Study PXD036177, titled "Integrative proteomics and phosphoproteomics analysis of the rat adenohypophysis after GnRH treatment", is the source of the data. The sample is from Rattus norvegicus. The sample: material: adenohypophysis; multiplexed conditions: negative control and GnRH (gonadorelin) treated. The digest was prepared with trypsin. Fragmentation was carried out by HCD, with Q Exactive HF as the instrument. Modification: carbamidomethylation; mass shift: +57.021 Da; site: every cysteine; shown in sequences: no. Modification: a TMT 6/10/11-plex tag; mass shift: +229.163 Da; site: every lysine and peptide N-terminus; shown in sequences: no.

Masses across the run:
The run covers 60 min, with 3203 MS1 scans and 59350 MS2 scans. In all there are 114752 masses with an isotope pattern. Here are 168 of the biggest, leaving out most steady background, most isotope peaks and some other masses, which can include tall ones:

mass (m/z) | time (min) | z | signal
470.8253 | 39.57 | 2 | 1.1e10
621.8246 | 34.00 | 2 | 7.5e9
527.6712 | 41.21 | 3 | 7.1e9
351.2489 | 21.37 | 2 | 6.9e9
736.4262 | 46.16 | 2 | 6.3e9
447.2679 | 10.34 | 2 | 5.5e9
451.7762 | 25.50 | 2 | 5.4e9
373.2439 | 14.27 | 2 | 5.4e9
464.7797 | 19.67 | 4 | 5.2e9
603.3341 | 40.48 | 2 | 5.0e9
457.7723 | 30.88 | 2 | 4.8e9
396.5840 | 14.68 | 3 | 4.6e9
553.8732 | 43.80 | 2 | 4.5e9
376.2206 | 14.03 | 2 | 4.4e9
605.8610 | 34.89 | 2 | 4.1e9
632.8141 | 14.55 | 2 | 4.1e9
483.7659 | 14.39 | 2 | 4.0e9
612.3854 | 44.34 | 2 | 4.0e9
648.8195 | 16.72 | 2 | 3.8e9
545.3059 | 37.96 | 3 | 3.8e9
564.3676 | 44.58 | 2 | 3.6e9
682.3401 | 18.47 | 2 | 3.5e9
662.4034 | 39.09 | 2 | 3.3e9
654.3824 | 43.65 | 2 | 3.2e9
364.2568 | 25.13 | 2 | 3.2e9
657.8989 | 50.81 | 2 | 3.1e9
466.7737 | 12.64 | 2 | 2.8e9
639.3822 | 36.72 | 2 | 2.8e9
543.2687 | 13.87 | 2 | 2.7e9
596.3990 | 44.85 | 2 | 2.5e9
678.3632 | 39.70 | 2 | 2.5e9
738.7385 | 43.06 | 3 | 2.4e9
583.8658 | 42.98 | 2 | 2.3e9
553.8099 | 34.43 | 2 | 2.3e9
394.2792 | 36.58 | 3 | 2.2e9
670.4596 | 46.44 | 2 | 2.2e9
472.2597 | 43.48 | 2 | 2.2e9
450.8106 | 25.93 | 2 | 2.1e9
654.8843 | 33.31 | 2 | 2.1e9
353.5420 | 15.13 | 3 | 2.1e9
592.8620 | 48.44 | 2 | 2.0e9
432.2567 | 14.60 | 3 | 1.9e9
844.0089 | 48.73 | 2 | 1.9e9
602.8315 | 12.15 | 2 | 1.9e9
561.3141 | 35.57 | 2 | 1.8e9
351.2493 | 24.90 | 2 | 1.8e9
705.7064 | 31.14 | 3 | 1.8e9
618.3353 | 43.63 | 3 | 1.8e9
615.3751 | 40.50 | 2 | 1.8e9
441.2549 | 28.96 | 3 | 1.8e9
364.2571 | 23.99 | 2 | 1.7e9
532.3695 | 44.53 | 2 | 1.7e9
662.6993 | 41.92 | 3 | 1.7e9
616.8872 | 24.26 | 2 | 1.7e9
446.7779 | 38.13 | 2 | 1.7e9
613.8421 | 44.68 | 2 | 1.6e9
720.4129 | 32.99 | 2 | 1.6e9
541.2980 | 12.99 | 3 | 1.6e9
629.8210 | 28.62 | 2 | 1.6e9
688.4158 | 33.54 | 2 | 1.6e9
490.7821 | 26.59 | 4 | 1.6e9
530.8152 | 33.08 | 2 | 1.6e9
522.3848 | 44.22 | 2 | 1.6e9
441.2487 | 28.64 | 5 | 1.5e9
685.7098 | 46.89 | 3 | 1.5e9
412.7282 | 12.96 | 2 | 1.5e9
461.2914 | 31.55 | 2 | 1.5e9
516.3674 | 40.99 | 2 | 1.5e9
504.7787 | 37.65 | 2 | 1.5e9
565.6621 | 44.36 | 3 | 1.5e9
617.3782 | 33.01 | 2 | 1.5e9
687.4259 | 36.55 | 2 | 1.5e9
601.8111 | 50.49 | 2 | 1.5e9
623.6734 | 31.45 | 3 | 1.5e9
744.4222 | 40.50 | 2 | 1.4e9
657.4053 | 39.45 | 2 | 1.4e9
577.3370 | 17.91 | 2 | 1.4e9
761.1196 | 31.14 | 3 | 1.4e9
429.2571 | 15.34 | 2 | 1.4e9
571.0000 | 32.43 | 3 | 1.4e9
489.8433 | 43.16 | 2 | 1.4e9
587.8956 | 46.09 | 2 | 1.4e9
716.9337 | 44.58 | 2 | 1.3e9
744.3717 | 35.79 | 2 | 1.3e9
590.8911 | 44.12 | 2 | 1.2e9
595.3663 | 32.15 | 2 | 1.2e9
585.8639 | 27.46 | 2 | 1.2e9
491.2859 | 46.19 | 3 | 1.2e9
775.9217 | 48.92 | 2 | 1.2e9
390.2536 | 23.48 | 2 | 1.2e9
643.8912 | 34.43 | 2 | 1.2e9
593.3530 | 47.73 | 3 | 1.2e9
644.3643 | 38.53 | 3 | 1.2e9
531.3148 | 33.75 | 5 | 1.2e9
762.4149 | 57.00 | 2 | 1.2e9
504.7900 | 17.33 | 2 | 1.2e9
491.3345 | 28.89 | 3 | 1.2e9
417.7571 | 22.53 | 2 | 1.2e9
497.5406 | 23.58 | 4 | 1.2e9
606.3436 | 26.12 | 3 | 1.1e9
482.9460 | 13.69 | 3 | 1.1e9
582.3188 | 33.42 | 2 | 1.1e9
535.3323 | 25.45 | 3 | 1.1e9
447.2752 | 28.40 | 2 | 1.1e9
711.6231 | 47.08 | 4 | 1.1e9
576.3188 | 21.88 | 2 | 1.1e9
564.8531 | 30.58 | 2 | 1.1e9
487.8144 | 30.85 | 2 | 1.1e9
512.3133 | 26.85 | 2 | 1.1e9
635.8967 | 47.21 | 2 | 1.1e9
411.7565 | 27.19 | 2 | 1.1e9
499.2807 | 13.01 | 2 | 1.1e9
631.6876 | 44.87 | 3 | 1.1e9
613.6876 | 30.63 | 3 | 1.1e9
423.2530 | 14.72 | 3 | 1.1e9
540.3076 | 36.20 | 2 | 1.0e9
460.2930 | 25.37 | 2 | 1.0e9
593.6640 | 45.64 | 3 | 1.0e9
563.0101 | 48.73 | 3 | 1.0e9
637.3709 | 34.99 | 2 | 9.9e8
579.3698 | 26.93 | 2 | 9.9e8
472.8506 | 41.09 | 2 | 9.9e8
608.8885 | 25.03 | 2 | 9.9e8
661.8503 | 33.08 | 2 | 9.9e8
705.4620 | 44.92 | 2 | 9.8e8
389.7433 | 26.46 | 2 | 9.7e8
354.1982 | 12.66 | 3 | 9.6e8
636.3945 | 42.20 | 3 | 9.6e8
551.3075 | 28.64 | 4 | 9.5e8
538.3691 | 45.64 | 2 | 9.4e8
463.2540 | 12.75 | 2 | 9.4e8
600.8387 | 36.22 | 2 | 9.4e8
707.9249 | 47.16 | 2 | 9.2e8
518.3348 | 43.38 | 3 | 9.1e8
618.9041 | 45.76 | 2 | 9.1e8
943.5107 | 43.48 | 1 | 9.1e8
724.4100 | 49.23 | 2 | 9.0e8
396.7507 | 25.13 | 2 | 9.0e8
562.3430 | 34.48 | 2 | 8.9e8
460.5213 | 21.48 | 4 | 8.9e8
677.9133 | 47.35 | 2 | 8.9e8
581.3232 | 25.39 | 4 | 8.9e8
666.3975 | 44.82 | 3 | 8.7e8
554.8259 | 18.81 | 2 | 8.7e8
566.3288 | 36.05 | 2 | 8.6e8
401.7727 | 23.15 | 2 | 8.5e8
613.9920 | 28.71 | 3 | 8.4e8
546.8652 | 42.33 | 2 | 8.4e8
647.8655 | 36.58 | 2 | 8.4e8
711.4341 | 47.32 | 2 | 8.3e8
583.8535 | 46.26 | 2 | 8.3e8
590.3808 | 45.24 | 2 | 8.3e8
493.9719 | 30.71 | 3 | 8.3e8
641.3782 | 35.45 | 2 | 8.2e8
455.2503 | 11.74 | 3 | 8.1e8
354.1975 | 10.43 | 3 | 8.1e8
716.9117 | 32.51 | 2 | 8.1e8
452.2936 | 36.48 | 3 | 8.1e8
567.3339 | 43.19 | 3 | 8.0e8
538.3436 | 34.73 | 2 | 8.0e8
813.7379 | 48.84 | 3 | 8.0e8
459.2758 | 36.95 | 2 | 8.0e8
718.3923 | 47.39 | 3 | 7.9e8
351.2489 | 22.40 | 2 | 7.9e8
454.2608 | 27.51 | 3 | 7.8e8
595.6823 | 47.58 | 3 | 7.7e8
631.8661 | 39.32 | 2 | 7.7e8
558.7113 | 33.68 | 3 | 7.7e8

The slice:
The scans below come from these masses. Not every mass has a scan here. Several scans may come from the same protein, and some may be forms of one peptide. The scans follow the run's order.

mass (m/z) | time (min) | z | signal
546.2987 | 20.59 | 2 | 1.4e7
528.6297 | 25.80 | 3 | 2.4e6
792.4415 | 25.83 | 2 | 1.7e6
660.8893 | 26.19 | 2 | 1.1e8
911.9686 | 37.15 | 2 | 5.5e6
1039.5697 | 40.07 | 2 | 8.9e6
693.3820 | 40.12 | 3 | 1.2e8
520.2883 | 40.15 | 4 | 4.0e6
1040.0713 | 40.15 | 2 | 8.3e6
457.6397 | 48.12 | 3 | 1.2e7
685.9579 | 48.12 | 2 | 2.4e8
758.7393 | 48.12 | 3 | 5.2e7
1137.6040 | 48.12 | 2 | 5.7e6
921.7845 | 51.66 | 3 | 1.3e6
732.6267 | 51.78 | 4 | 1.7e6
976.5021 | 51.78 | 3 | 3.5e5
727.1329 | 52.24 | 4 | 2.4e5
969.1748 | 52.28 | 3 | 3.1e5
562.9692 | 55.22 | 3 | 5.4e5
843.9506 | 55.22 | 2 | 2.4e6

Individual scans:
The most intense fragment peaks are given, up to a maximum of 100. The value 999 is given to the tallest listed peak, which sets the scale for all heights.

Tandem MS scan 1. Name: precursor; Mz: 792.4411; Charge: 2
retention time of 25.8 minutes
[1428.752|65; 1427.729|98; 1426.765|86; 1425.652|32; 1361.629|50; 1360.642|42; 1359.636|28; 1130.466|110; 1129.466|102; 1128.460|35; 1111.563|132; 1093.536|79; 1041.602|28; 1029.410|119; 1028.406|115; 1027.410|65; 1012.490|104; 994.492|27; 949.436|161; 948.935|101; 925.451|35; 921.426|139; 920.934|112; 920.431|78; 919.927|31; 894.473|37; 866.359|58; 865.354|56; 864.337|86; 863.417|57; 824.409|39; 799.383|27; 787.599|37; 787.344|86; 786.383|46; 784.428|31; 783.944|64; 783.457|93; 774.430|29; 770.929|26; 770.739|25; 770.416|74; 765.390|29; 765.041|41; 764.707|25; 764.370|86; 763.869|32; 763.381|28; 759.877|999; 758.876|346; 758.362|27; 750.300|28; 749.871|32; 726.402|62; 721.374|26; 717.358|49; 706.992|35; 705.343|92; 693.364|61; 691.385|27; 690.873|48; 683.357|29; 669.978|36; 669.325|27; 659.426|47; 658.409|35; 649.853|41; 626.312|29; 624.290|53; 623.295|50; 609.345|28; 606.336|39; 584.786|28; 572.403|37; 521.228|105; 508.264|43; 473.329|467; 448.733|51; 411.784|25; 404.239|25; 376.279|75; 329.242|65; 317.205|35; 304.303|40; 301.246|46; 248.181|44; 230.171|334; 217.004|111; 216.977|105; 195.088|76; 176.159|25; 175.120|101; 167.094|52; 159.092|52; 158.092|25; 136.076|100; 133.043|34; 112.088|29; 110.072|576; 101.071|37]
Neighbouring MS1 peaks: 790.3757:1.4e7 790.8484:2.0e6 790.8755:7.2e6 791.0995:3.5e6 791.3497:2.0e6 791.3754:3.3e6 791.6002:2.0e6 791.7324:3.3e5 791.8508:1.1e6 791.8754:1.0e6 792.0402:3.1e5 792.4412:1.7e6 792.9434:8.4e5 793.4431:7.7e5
Candidates, best first:
1) SSTTSMTSVPK (90%)
Source protein: 26S proteasome non-ATPase regulatory subunit 2 (Psmd2, Q4FZT9)
Interpreted peaks: 376.279 -> y_1, 473.329 -> y_2, 572.403 -> y_3, 659.426 -> y_4, 317.205 -> b_1, 404.239 -> b_2, 606.336 -> b_4, 693.364 -> b_5, 824.409 -> b_6, 925.451 -> b_7, 1012.490 -> b_8, 1111.563 -> b_9, 994.492 -> b_8-H2O, 1093.536 -> b_9-H2O, 783.944 -> precursor-NH3++, 230.171 -> whole tag

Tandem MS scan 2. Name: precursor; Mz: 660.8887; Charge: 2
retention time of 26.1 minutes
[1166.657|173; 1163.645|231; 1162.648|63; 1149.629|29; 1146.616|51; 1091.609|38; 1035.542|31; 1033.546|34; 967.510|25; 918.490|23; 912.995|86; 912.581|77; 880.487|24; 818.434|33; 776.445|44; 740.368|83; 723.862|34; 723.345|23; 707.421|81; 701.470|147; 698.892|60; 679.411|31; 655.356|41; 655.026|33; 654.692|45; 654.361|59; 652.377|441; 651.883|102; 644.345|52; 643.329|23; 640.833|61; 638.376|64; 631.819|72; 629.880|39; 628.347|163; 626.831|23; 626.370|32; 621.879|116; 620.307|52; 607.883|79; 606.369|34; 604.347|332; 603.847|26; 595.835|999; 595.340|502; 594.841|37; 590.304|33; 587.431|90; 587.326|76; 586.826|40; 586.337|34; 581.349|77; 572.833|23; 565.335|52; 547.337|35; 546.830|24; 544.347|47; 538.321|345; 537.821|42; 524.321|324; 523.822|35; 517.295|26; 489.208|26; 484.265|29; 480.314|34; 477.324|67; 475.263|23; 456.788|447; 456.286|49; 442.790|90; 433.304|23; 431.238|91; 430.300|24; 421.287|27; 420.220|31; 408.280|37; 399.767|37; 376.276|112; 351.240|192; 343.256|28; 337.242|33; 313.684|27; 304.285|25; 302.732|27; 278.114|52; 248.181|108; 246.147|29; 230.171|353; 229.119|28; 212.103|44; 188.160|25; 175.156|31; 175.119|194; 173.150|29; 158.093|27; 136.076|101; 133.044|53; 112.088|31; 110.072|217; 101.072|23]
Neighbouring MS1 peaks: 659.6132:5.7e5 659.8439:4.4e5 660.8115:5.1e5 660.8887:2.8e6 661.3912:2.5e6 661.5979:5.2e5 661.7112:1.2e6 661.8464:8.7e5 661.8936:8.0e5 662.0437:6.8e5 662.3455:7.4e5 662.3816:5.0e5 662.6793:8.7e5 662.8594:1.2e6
Candidates, best first: unknown

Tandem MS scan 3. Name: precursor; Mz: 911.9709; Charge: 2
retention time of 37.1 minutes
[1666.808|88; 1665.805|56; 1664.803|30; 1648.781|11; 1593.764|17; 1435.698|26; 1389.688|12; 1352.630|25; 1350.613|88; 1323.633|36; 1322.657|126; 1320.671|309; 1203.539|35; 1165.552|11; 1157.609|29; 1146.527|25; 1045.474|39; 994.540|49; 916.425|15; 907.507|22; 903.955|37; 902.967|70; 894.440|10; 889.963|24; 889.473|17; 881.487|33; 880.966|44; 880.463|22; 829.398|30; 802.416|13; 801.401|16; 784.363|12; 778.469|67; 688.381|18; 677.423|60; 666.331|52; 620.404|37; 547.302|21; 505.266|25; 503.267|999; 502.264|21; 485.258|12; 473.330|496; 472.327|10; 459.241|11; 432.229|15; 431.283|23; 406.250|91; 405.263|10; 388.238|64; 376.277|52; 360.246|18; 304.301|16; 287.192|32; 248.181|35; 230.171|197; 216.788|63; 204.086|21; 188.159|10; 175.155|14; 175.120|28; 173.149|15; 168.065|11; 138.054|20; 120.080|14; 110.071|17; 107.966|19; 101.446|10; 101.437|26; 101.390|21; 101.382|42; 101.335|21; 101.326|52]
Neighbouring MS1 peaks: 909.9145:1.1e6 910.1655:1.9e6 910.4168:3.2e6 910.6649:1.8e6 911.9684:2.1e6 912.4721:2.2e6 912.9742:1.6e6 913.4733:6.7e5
Candidates, best first:
1) GTN(+0.98)YYSETGFPK (99%)
Source protein: Tetraspanin (Tspan6, A0A8I6A7Q5)
Interpreted peaks: 376.277 -> y_1, 473.330 -> y_2, 620.404 -> y_3, 677.423 -> y_4, 778.469 -> y_5, 907.507 -> y_6, 994.540 -> y_7, 1157.609 -> y_8, 1320.671 -> y_9, 1435.698 -> y_10, 287.192 -> b_1, 388.238 -> b_2, 503.267 -> b_3, 666.331 -> b_4, 829.398 -> b_5, 916.425 -> b_6, 1045.474 -> b_7, 1146.527 -> b_8, 1203.539 -> b_9, 1350.613 -> b_10, 485.258 -> b_3-H2O, 360.246 -> a_2, 801.401 -> a_5, 902.967 -> precursor-H2O++, 120.080 -> F immonium, 230.171 -> whole tag

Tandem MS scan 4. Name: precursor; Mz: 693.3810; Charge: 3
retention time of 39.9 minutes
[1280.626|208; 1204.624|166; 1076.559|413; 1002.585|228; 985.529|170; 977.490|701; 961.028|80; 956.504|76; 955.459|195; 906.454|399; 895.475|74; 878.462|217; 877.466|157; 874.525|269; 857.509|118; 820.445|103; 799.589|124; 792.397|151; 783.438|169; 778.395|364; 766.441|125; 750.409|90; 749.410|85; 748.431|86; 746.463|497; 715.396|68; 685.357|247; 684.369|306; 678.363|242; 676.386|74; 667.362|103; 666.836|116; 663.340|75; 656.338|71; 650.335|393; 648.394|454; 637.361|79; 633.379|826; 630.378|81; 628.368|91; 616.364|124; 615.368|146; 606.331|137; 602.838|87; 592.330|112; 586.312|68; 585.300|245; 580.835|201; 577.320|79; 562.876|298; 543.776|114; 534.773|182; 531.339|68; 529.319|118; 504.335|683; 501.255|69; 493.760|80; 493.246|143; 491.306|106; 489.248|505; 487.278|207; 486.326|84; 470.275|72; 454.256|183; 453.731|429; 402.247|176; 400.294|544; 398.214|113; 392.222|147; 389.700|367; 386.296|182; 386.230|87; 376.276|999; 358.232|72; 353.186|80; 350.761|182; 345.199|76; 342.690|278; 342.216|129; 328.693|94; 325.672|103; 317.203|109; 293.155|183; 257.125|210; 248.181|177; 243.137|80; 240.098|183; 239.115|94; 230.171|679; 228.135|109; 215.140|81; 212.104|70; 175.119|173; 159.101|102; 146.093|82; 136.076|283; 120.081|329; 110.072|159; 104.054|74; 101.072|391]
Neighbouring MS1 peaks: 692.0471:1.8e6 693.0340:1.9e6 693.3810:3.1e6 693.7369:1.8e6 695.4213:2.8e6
Candidates, best first:
1) QEYQQAVQQLEQK (99%)
Source protein: Nucleobindin-2 (Nucb2, Q9JI85)
Interpreted peaks: 376.276 -> y_1, 504.335 -> y_2, 633.379 -> y_3, 746.463 -> y_4, 874.525 -> y_5, 1002.585 -> y_6, 358.232 -> b_1, 487.278 -> b_2, 650.335 -> b_3, 778.395 -> b_4, 906.454 -> b_5, 977.490 -> b_6, 1076.559 -> b_7, 1204.624 -> b_8, 486.326 -> y_2-H2O, 615.368 -> y_3-H2O, 878.462 -> a_5, 101.072 -> Q immonium, 136.076 -> Y immonium, 230.171 -> whole tag
Further peaks fit a co-eluting peptide: KLVPLDYGEDDK, charge 3, m/z 693.74; its peaks: 491.306 -> y_2, 606.331 -> y_3, 792.397 -> y_5, 955.459 -> y_6, 1280.626 -> y_9

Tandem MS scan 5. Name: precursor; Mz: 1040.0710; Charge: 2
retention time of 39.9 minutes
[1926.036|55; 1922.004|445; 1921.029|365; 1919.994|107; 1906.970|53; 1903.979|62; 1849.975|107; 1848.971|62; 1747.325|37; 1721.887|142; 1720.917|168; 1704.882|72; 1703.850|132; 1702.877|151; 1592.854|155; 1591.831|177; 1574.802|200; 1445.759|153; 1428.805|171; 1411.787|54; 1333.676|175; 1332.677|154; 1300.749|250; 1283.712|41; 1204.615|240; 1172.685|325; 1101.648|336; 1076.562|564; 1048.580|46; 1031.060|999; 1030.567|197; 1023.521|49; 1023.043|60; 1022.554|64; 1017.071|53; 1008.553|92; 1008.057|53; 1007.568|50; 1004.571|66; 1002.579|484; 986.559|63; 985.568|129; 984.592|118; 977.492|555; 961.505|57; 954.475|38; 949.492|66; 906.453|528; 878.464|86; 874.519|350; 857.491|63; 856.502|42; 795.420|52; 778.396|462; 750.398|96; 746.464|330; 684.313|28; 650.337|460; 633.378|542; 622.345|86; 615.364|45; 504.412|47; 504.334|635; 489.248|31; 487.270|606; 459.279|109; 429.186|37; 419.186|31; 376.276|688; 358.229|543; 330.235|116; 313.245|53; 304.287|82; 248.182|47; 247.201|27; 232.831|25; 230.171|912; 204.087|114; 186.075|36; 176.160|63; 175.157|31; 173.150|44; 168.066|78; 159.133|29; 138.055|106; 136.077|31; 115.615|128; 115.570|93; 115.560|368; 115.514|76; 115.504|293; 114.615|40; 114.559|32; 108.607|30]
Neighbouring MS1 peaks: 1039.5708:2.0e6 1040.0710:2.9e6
Candidates, best first:
1) QEYQQAVQQLEQK with an M+1 precursor (99%)
Source protein: Nucleobindin-2 (Nucb2, Q9JI85)
Interpreted peaks: 376.276 -> y_1, 504.334 -> y_2, 633.378 -> y_3, 746.464 -> y_4, 874.519 -> y_5, 1002.579 -> y_6, 1101.648 -> y_7, 1172.685 -> y_8, 1300.749 -> y_9, 1428.805 -> y_10, 1720.917 -> y_12, 358.229 -> b_1, 487.270 -> b_2, 650.337 -> b_3, 778.396 -> b_4, 906.453 -> b_5, 977.492 -> b_6, 1076.562 -> b_7, 1204.615 -> b_8, 1332.677 -> b_9, 1445.759 -> b_10, 1574.802 -> b_11, 1702.877 -> b_12, 615.364 -> y_3-H2O, 856.502 -> y_5-H2O, 857.491 -> y_5-NH3, 1283.712 -> y_9-NH3, 1411.787 -> y_10-NH3, 330.235 -> a_1, 459.279 -> a_2, 622.345 -> a_3, 750.398 -> a_4, 878.464 -> a_5, 949.492 -> a_6, 1030.567 -> precursor-H2O++, 1031.060 -> precursor-NH3++, 136.077 -> Y immonium, 230.171 -> whole tag, 1333.676 -> b_9 M+1

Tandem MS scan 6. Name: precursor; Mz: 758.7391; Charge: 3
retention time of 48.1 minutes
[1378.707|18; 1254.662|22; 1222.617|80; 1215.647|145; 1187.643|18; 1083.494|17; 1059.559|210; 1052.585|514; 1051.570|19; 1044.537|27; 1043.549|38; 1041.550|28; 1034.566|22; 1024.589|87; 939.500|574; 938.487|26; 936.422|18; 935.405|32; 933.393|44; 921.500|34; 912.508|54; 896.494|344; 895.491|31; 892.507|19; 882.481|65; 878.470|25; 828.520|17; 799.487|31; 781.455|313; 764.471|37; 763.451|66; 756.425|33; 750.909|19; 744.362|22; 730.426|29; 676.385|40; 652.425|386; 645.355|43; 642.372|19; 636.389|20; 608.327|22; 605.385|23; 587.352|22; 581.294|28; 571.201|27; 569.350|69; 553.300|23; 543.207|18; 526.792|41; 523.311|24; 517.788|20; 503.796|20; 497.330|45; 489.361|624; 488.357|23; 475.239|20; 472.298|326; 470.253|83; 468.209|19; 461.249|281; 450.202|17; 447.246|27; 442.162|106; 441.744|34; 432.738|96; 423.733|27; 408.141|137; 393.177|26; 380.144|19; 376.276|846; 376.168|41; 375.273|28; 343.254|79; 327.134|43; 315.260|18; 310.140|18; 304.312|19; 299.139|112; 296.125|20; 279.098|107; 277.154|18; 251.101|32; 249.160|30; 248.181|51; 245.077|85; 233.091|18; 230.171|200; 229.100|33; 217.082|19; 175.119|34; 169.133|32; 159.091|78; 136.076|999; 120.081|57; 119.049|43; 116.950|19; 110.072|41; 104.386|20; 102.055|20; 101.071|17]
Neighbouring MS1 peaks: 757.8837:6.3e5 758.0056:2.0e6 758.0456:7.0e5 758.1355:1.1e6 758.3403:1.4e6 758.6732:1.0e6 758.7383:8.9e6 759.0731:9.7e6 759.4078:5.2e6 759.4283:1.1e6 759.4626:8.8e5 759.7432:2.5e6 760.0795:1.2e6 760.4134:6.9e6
Candidates, best first:
1) IEPPDTGLYYDEYLK (99%)
Source protein: Nucleobindin-2 (Nucb2, Q9JI85)
Interpreted peaks: 376.276 -> y_1, 489.361 -> y_2, 652.425 -> y_3, 896.494 -> y_5, 1059.559 -> y_6, 1222.617 -> y_7, 343.254 -> b_1, 472.298 -> b_2, 569.350 -> b_3, 882.481 -> b_6, 939.500 -> b_7, 1052.585 -> b_8, 1215.647 -> b_9, 1378.707 -> b_10, 763.451 -> y_4-H2O, 1041.550 -> y_6-H2O, 1034.566 -> b_8-H2O, 315.260 -> a_1, 1024.589 -> a_8, 217.082 -> internal DT, 245.077 -> internal DE, 249.160 -> internal LY-CO, 251.101 -> internal YD-CO, 277.154 -> internal LY, 279.098 -> internal YD, 299.139 -> internal YY-CO, 310.140 -> internal PPD, 327.134 -> internal YY, 408.141 -> internal YDE, 442.162 -> internal YYD, 468.209 -> internal PPDTG, 571.201 -> internal YYDE, 581.294 -> internal PPDTGL, 102.055 -> E immonium, 136.076 -> Y immonium, 230.171 -> whole tag

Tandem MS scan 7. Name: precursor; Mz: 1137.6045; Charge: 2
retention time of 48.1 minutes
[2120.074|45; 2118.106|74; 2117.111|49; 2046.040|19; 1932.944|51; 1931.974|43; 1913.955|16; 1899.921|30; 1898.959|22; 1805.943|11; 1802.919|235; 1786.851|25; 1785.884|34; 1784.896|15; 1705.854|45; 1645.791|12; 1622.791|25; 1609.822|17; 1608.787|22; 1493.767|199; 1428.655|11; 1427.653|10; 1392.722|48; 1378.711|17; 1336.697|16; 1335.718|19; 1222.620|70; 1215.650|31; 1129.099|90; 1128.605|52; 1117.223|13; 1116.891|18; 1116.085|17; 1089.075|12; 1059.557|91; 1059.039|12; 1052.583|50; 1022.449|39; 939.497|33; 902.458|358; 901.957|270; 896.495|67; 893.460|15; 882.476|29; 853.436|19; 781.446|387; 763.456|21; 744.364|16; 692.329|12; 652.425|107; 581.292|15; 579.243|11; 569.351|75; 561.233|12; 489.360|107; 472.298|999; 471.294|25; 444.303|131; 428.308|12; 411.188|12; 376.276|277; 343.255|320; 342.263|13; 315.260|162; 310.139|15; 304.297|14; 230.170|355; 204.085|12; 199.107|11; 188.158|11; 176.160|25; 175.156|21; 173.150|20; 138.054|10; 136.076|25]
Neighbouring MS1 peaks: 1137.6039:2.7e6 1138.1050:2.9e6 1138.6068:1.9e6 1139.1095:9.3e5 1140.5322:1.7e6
Same neutral mass as scan 6, at another charge and at about the same time. The peaks in common include that scan's b_9, b_10, y_1, y_2, y_3, y_5, y_6 and y_7.
Candidates, best first:
1) IEPPDTGLYYDEYLK (99%)
Source protein: Nucleobindin-2 (Nucb2, Q9JI85)
Interpreted peaks: 376.276 -> y_1, 489.360 -> y_2, 652.425 -> y_3, 896.495 -> y_5, 1059.557 -> y_6, 1222.620 -> y_7, 1335.718 -> y_8, 1392.722 -> y_9, 1493.767 -> y_10, 1608.787 -> y_11, 1705.854 -> y_12, 853.436 -> y_12++, 1802.919 -> y_13, 901.957 -> y_13++, 343.255 -> b_1, 472.298 -> b_2, 569.351 -> b_3, 882.476 -> b_6, 939.497 -> b_7, 1052.583 -> b_8, 1215.650 -> b_9, 1378.711 -> b_10, 1622.791 -> b_12, 763.456 -> y_4-H2O, 1784.896 -> y_13-H2O, 1785.884 -> y_13-NH3, 1913.955 -> y_14-H2O, 315.260 -> a_1, 444.303 -> a_2, 1128.605 -> precursor-H2O++, 1129.099 -> precursor-NH3++, 310.139 -> internal PPD, 411.188 -> internal PPDT, 581.292 -> internal PPDTGL, 136.076 -> Y immonium, 230.170 -> whole tag, 902.458 -> y_13++ M+1

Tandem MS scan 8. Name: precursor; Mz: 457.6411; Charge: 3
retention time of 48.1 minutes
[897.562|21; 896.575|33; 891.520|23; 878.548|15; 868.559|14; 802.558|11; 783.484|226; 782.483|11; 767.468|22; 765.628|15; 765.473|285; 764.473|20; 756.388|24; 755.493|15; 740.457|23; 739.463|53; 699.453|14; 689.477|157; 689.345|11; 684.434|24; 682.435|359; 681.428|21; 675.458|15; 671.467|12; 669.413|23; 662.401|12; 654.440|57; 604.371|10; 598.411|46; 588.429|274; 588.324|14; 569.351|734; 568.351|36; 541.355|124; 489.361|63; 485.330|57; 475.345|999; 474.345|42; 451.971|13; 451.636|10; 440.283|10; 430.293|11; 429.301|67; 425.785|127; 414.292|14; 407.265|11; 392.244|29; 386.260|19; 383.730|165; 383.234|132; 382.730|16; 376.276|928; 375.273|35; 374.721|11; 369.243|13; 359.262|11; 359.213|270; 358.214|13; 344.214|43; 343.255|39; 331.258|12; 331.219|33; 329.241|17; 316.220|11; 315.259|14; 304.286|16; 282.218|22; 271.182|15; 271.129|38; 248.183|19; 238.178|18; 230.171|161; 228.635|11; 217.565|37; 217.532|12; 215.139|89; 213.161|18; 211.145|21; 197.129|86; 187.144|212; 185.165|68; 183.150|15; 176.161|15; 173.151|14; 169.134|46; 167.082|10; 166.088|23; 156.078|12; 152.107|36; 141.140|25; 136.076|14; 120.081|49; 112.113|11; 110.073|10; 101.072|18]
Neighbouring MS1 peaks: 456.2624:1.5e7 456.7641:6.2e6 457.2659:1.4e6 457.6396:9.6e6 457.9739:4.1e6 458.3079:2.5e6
Candidates, best first:
1) EPLLTLVK (99%)
Source protein: 26S proteasome non-ATPase regulatory subunit 2 (Psmd2, Q4FZT9)
Interpreted peaks: 376.276 -> y_1, 475.345 -> y_2, 238.178 -> y_2++, 588.429 -> y_3, 689.477 -> y_4, 802.558 -> y_5, 359.213 -> b_1, 569.351 -> b_3, 682.435 -> b_4, 783.484 -> b_5, 896.575 -> b_6, 671.467 -> y_4-H2O, 765.473 -> b_5-H2O, 331.219 -> a_1, 541.355 -> a_3, 654.440 -> a_4, 755.493 -> a_5, 451.636 -> precursor-H2O+++, 183.150 -> internal PL-CO, 185.165 -> internal LV-CO, 187.144 -> internal LT-CO, 197.129 -> internal LT-H2O, 211.145 -> internal PL, 213.161 -> internal LV, 215.139 -> internal LT, 230.171 -> whole tag, 451.971 -> precursor-H2O+++ M+1

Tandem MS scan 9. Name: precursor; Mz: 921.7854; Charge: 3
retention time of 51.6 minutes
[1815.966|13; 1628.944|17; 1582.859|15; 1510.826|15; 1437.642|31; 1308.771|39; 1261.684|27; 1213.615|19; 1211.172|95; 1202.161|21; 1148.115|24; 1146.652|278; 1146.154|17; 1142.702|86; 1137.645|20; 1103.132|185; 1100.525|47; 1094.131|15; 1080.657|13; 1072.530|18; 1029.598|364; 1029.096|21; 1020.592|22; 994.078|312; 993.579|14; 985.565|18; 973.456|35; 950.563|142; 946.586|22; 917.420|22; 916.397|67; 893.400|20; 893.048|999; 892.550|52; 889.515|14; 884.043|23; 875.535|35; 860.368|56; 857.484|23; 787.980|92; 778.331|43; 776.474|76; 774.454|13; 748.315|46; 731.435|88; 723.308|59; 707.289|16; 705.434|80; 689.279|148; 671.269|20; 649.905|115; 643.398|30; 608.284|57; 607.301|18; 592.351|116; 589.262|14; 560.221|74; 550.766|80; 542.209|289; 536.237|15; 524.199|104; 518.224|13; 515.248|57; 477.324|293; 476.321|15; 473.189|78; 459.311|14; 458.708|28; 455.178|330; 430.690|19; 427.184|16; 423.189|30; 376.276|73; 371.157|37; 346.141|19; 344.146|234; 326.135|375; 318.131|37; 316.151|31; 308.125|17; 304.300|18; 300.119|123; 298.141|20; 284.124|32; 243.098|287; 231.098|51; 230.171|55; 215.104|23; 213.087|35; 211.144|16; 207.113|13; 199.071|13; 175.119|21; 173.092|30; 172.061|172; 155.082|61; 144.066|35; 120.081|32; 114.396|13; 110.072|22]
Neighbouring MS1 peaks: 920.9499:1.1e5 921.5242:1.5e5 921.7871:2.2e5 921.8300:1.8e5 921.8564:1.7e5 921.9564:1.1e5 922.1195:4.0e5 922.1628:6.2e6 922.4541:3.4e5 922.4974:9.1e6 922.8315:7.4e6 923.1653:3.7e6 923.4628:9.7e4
Candidates, best first:
1) NECDPALALLSDYVLHN(+0.98)SNTMR (90%)
Source protein: 26S proteasome non-ATPase regulatory subunit 2 (Psmd2, Q4FZT9)
Interpreted peaks: 175.119 -> y_1, 608.284 -> y_5, 723.308 -> y_6, 860.368 -> y_7, 430.690 -> y_7++, 973.456 -> y_8, 1072.530 -> y_9, 1437.642 -> y_12, 748.315 -> b_4, 916.397 -> b_6, 1100.525 -> b_8, 1213.615 -> b_9, 110.072 -> H immonium, 230.171 -> whole tag

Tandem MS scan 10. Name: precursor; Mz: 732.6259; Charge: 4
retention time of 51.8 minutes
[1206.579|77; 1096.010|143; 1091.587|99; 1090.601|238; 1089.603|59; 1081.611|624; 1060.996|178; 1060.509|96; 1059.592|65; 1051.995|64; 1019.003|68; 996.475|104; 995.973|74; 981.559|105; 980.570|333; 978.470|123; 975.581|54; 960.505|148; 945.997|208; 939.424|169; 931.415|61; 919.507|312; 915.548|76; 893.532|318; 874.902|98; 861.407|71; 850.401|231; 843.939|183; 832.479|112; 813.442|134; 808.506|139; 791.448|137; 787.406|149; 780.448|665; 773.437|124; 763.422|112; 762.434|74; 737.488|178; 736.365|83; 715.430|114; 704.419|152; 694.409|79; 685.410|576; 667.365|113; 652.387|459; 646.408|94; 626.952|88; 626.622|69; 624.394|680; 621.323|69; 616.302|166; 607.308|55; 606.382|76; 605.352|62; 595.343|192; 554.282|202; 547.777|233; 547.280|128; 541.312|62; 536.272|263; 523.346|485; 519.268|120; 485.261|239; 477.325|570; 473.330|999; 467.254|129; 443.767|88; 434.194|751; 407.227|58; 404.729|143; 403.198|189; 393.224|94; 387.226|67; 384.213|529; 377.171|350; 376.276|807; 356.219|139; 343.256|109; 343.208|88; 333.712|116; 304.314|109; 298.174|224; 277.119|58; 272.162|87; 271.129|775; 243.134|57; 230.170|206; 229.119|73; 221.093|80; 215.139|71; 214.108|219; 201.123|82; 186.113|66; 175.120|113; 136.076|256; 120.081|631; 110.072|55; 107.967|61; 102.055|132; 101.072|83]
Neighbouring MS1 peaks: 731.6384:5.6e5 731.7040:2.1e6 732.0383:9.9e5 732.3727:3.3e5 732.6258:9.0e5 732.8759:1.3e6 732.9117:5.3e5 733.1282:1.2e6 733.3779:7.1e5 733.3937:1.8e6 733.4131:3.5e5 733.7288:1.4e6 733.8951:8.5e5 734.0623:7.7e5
Candidates, best first:
1) LHDVNNDGFLDEQELEALFTK and a sodium ion in place of a proton (+21.982 Da), position not fixed by the fragments (90%)
Source protein: Nucleobindin-2 (Nucb2, Q9JI85)
Interpreted peaks: 376.276 -> y_1, 477.325 -> y_2, 624.394 -> y_3, 737.488 -> y_4, 808.506 -> y_5, 787.406 -> y_11++, 843.939 -> y_12++, 945.997 -> y_14++, 343.256 -> b_1, 595.343 -> b_3, 298.174 -> b_3++, 694.409 -> b_4, 404.729 -> b_5++, 519.268 -> b_7++, 547.777 -> b_8++, 874.902 -> b_13++, 939.424 -> b_14++, 995.973 -> b_15++, 1060.509 -> b_16++, 1096.010 -> b_17++, 606.382 -> y_3-H2O, 1051.995 -> b_16-NH3++, 101.072 -> Q immonium, 102.055 -> E immonium, 110.072 -> H immonium, 120.081 -> F immonium, 230.170 -> whole tag, 996.475 -> b_15++ M+1

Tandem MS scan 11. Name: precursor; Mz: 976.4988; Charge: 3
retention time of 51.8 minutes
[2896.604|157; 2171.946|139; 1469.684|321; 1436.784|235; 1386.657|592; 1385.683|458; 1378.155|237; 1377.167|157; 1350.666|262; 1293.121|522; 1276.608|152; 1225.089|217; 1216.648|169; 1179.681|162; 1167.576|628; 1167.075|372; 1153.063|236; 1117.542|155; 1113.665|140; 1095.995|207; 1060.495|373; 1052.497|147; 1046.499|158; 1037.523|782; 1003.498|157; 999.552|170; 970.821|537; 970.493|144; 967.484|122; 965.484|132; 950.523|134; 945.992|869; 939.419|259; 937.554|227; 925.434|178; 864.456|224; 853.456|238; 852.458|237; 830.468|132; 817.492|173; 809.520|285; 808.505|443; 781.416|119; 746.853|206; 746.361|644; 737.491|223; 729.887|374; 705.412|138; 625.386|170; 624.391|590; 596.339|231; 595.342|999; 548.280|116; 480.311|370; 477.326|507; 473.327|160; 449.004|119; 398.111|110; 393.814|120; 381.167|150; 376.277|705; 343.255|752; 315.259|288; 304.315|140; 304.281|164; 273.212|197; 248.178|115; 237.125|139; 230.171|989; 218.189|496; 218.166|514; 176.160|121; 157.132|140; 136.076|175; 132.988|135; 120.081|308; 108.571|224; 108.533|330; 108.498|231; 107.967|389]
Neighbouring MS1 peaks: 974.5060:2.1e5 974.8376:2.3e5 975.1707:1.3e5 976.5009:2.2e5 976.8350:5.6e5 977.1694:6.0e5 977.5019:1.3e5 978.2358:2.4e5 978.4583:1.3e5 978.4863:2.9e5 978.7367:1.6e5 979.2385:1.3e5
The same neutral mass as scan 10, in a different charge state and at about the same time. The peaks in common include that scan's b_14++, b_16++, b_17++, y_1, y_2, y_3, y_5 and y_14++.
Candidates, best first:
1) LHDVNNDGFLDEQELEALFTK with a sodium ion in place of a proton (+21.982 Da) (unlocalised) (90%)
Source protein: Nucleobindin-2 (Nucb2, Q9JI85)
Interpreted peaks: 376.277 -> y_1, 477.326 -> y_2, 624.391 -> y_3, 808.505 -> y_5, 937.554 -> y_6, 1179.681 -> y_8, 1436.784 -> y_10, 945.992 -> y_14++, 1003.498 -> y_15++, 1117.542 -> y_17++, 1167.075 -> y_18++, 1293.121 -> y_20++, 343.255 -> b_1, 480.311 -> b_2, 595.342 -> b_3, 1037.523 -> b_7, 746.361 -> b_11++, 939.419 -> b_14++, 1060.495 -> b_16++, 1095.995 -> b_17++, 1276.608 -> b_20++, 315.259 -> a_1, 970.493 -> precursor-H2O+++, 970.821 -> precursor-NH3+++, 120.081 -> F immonium, 230.171 -> whole tag, 1167.576 -> y_18++ M+1

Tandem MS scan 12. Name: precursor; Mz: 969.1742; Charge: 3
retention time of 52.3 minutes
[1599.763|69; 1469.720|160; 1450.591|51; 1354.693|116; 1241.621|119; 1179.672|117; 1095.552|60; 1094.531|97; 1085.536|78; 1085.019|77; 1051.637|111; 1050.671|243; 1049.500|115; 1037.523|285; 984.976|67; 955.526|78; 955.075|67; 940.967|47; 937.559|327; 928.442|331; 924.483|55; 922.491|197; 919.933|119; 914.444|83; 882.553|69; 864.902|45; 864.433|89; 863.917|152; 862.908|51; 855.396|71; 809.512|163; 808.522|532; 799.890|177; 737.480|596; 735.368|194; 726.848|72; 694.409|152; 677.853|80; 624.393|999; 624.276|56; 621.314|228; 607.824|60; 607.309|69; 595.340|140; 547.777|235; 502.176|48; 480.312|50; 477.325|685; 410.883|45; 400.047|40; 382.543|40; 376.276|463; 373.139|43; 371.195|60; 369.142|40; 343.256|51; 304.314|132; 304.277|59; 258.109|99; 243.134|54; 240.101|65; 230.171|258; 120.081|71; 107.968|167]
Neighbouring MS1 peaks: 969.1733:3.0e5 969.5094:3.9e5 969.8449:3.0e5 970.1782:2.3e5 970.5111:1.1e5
Compared with scan 10, this peptide measures about 21.97 Da lighter. Shared peaks include scan 10's b_3, b_4, b_8++, y_1, y_2, y_3, y_4 and y_5. Moved by the same mass, divided by the ion's charge: scan 10's b_13++ to 863.917, b_14++ to 928.442, b_15++ to 984.976, b_16++ to 1049.500, b_17++ to 1085.019.
Candidates, best first:
1) LHDVNNDGFLDEQELEALFTK (99%)
Source protein: Nucleobindin-2 (Nucb2, Q9JI85)
Interpreted peaks: 376.276 -> y_1, 477.325 -> y_2, 624.393 -> y_3, 737.480 -> y_4, 808.522 -> y_5, 937.559 -> y_6, 1179.672 -> y_8, 343.256 -> b_1, 480.312 -> b_2, 595.340 -> b_3, 694.409 -> b_4, 922.491 -> b_6, 1037.523 -> b_7, 1094.531 -> b_8, 547.777 -> b_8++, 1241.621 -> b_9, 621.314 -> b_9++, 1354.693 -> b_10, 677.853 -> b_10++, 1469.720 -> b_11, 735.368 -> b_11++, 799.890 -> b_12++, 863.917 -> b_13++, 928.442 -> b_14++, 984.976 -> b_15++, 1049.500 -> b_16++, 1085.019 -> b_17++, 726.848 -> b_11-NH3++, 855.396 -> b_13-NH3++, 919.933 -> b_14-NH3++, 243.134 -> internal EL, 258.109 -> internal EQ, 371.195 -> internal QEL, 373.139 -> internal DEQ, 502.176 -> internal DEQE, 120.081 -> F immonium, 230.171 -> whole tag

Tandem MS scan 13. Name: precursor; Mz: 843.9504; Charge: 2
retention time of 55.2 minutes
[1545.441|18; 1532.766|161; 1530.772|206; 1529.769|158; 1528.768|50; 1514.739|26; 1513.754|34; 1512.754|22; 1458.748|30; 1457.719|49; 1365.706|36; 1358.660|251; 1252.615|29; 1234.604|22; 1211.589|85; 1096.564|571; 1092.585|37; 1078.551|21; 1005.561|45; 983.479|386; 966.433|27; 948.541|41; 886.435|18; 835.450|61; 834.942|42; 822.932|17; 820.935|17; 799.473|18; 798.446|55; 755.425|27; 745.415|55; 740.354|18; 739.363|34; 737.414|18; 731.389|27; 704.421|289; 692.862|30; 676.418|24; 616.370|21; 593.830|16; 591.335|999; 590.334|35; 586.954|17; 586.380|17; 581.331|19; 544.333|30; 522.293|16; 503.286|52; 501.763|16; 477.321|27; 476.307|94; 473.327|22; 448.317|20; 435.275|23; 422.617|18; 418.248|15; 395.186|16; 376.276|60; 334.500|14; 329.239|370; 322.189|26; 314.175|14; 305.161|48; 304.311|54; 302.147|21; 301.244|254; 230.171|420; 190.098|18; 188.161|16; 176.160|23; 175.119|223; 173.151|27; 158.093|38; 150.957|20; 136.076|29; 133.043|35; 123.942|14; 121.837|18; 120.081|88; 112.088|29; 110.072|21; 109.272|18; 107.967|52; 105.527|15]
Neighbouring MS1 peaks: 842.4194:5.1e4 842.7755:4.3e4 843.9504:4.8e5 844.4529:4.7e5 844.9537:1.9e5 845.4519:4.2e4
Candidates, best first:
1) VFDLPFGSCLFR (99%)
Source protein: BMP-binding endothelial regulator protein (Bmper, A6JYA2)
Interpreted peaks: 175.119 -> y_1, 322.189 -> y_2, 435.275 -> y_3, 739.363 -> y_6, 886.435 -> y_7, 983.479 -> y_8, 1096.564 -> y_9, 1211.589 -> y_10, 1358.660 -> y_11, 329.239 -> b_1, 476.307 -> b_2, 591.335 -> b_3, 704.421 -> b_4, 948.541 -> b_6, 1005.561 -> b_7, 1092.585 -> b_8, 1252.615 -> b_9, 1365.706 -> b_10, 158.093 -> y_1-NH3, 305.161 -> y_2-NH3, 418.248 -> y_3-NH3, 1078.551 -> y_9-H2O, 1234.604 -> b_9-H2O, 301.244 -> a_1, 448.317 -> a_2, 834.942 -> precursor-H2O++, 112.088 -> R-NH3 immonium, 120.081 -> F immonium, 133.043 -> C(cam) immonium, 230.171 -> whole tag, 835.450 -> precursor-H2O++ M+1

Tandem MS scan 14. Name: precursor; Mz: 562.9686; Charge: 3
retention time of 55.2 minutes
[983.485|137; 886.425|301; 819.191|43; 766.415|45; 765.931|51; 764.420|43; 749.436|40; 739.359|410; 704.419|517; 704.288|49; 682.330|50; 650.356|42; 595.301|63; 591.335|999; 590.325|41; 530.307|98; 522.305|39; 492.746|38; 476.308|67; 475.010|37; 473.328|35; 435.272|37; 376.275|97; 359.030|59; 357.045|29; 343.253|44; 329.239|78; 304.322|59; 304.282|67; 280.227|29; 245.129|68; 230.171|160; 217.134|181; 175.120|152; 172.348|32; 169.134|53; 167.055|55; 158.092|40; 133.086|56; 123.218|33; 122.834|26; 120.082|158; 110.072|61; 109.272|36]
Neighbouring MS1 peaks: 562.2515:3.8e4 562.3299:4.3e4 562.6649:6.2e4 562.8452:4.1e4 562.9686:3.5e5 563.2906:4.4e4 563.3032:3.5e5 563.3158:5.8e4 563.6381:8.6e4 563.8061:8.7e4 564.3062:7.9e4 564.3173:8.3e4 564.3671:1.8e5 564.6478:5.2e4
Same neutral mass as scan 13, at another charge and at about the same time. Shared peaks include that scan's b_2, b_3, b_4, y_1, y_3, y_6, y_7 and y_8.
Candidates, best first:
1) VFDLPFGSCLFR (99%)
Source protein: BMP-binding endothelial regulator protein (Bmper, A6JYA2)
Interpreted peaks: 175.120 -> y_1, 435.272 -> y_3, 595.301 -> y_4, 682.330 -> y_5, 739.359 -> y_6, 886.425 -> y_7, 983.485 -> y_8, 329.239 -> b_1, 476.308 -> b_2, 591.335 -> b_3, 704.419 -> b_4, 158.092 -> y_1-NH3, 217.134 -> internal PF-CO, 245.129 -> internal PF, 120.082 -> F immonium, 230.171 -> whole tag

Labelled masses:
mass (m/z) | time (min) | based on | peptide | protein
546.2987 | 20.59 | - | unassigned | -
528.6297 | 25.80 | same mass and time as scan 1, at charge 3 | SSTTSMTSVPK | Psmd2
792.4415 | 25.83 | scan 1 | SSTTSMTSVPK | Psmd2
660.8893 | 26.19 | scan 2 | unassigned | -
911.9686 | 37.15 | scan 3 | GTN(+0.98)YYSETGFPK | Tspan6
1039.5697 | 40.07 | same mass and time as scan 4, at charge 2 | QEYQQAVQQLEQK | Nucb2
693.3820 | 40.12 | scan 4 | QEYQQAVQQLEQK | Nucb2
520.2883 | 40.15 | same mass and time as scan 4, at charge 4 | QEYQQAVQQLEQK | Nucb2
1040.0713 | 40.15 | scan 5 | QEYQQAVQQLEQK with an M+1 precursor | Nucb2
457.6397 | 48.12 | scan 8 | EPLLTLVK | Psmd2
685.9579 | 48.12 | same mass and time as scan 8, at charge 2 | EPLLTLVK | Psmd2
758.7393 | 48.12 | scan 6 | IEPPDTGLYYDEYLK | Nucb2
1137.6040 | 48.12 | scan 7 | IEPPDTGLYYDEYLK | Nucb2
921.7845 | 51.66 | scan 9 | NECDPALALLSDYVLHN(+0.98)SNTMR | Psmd2
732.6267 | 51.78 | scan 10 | LHDVNNDGFLDEQELEALFTK and a sodium ion in place of a proton (+21.982 Da), position not fixed by the fragments | Nucb2
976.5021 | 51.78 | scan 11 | LHDVNNDGFLDEQELEALFTK with a sodium ion in place of a proton (+21.982 Da) (unlocalised) | Nucb2
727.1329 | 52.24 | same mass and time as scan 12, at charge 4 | LHDVNNDGFLDEQELEALFTK | Nucb2
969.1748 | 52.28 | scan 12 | LHDVNNDGFLDEQELEALFTK | Nucb2
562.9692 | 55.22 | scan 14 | VFDLPFGSCLFR | Bmper
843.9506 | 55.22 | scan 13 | VFDLPFGSCLFR | Bmper

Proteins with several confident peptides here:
- Scans 1, 8 and 9: 3 peptides of 26S proteasome non-ATPase regulatory subunit 2 (Psmd2, Q4FZT9). These scans cover residues 84-94, 182-189 and 457-478 of its 908 residues.
- Scans 4, 5, 6, 7, 10, 11 and 12: 3 peptides of Nucleobindin-2 (Nucb2, Q9JI85). These scans cover residues 45-59, 252-272 and 387-399 of its 420 residues.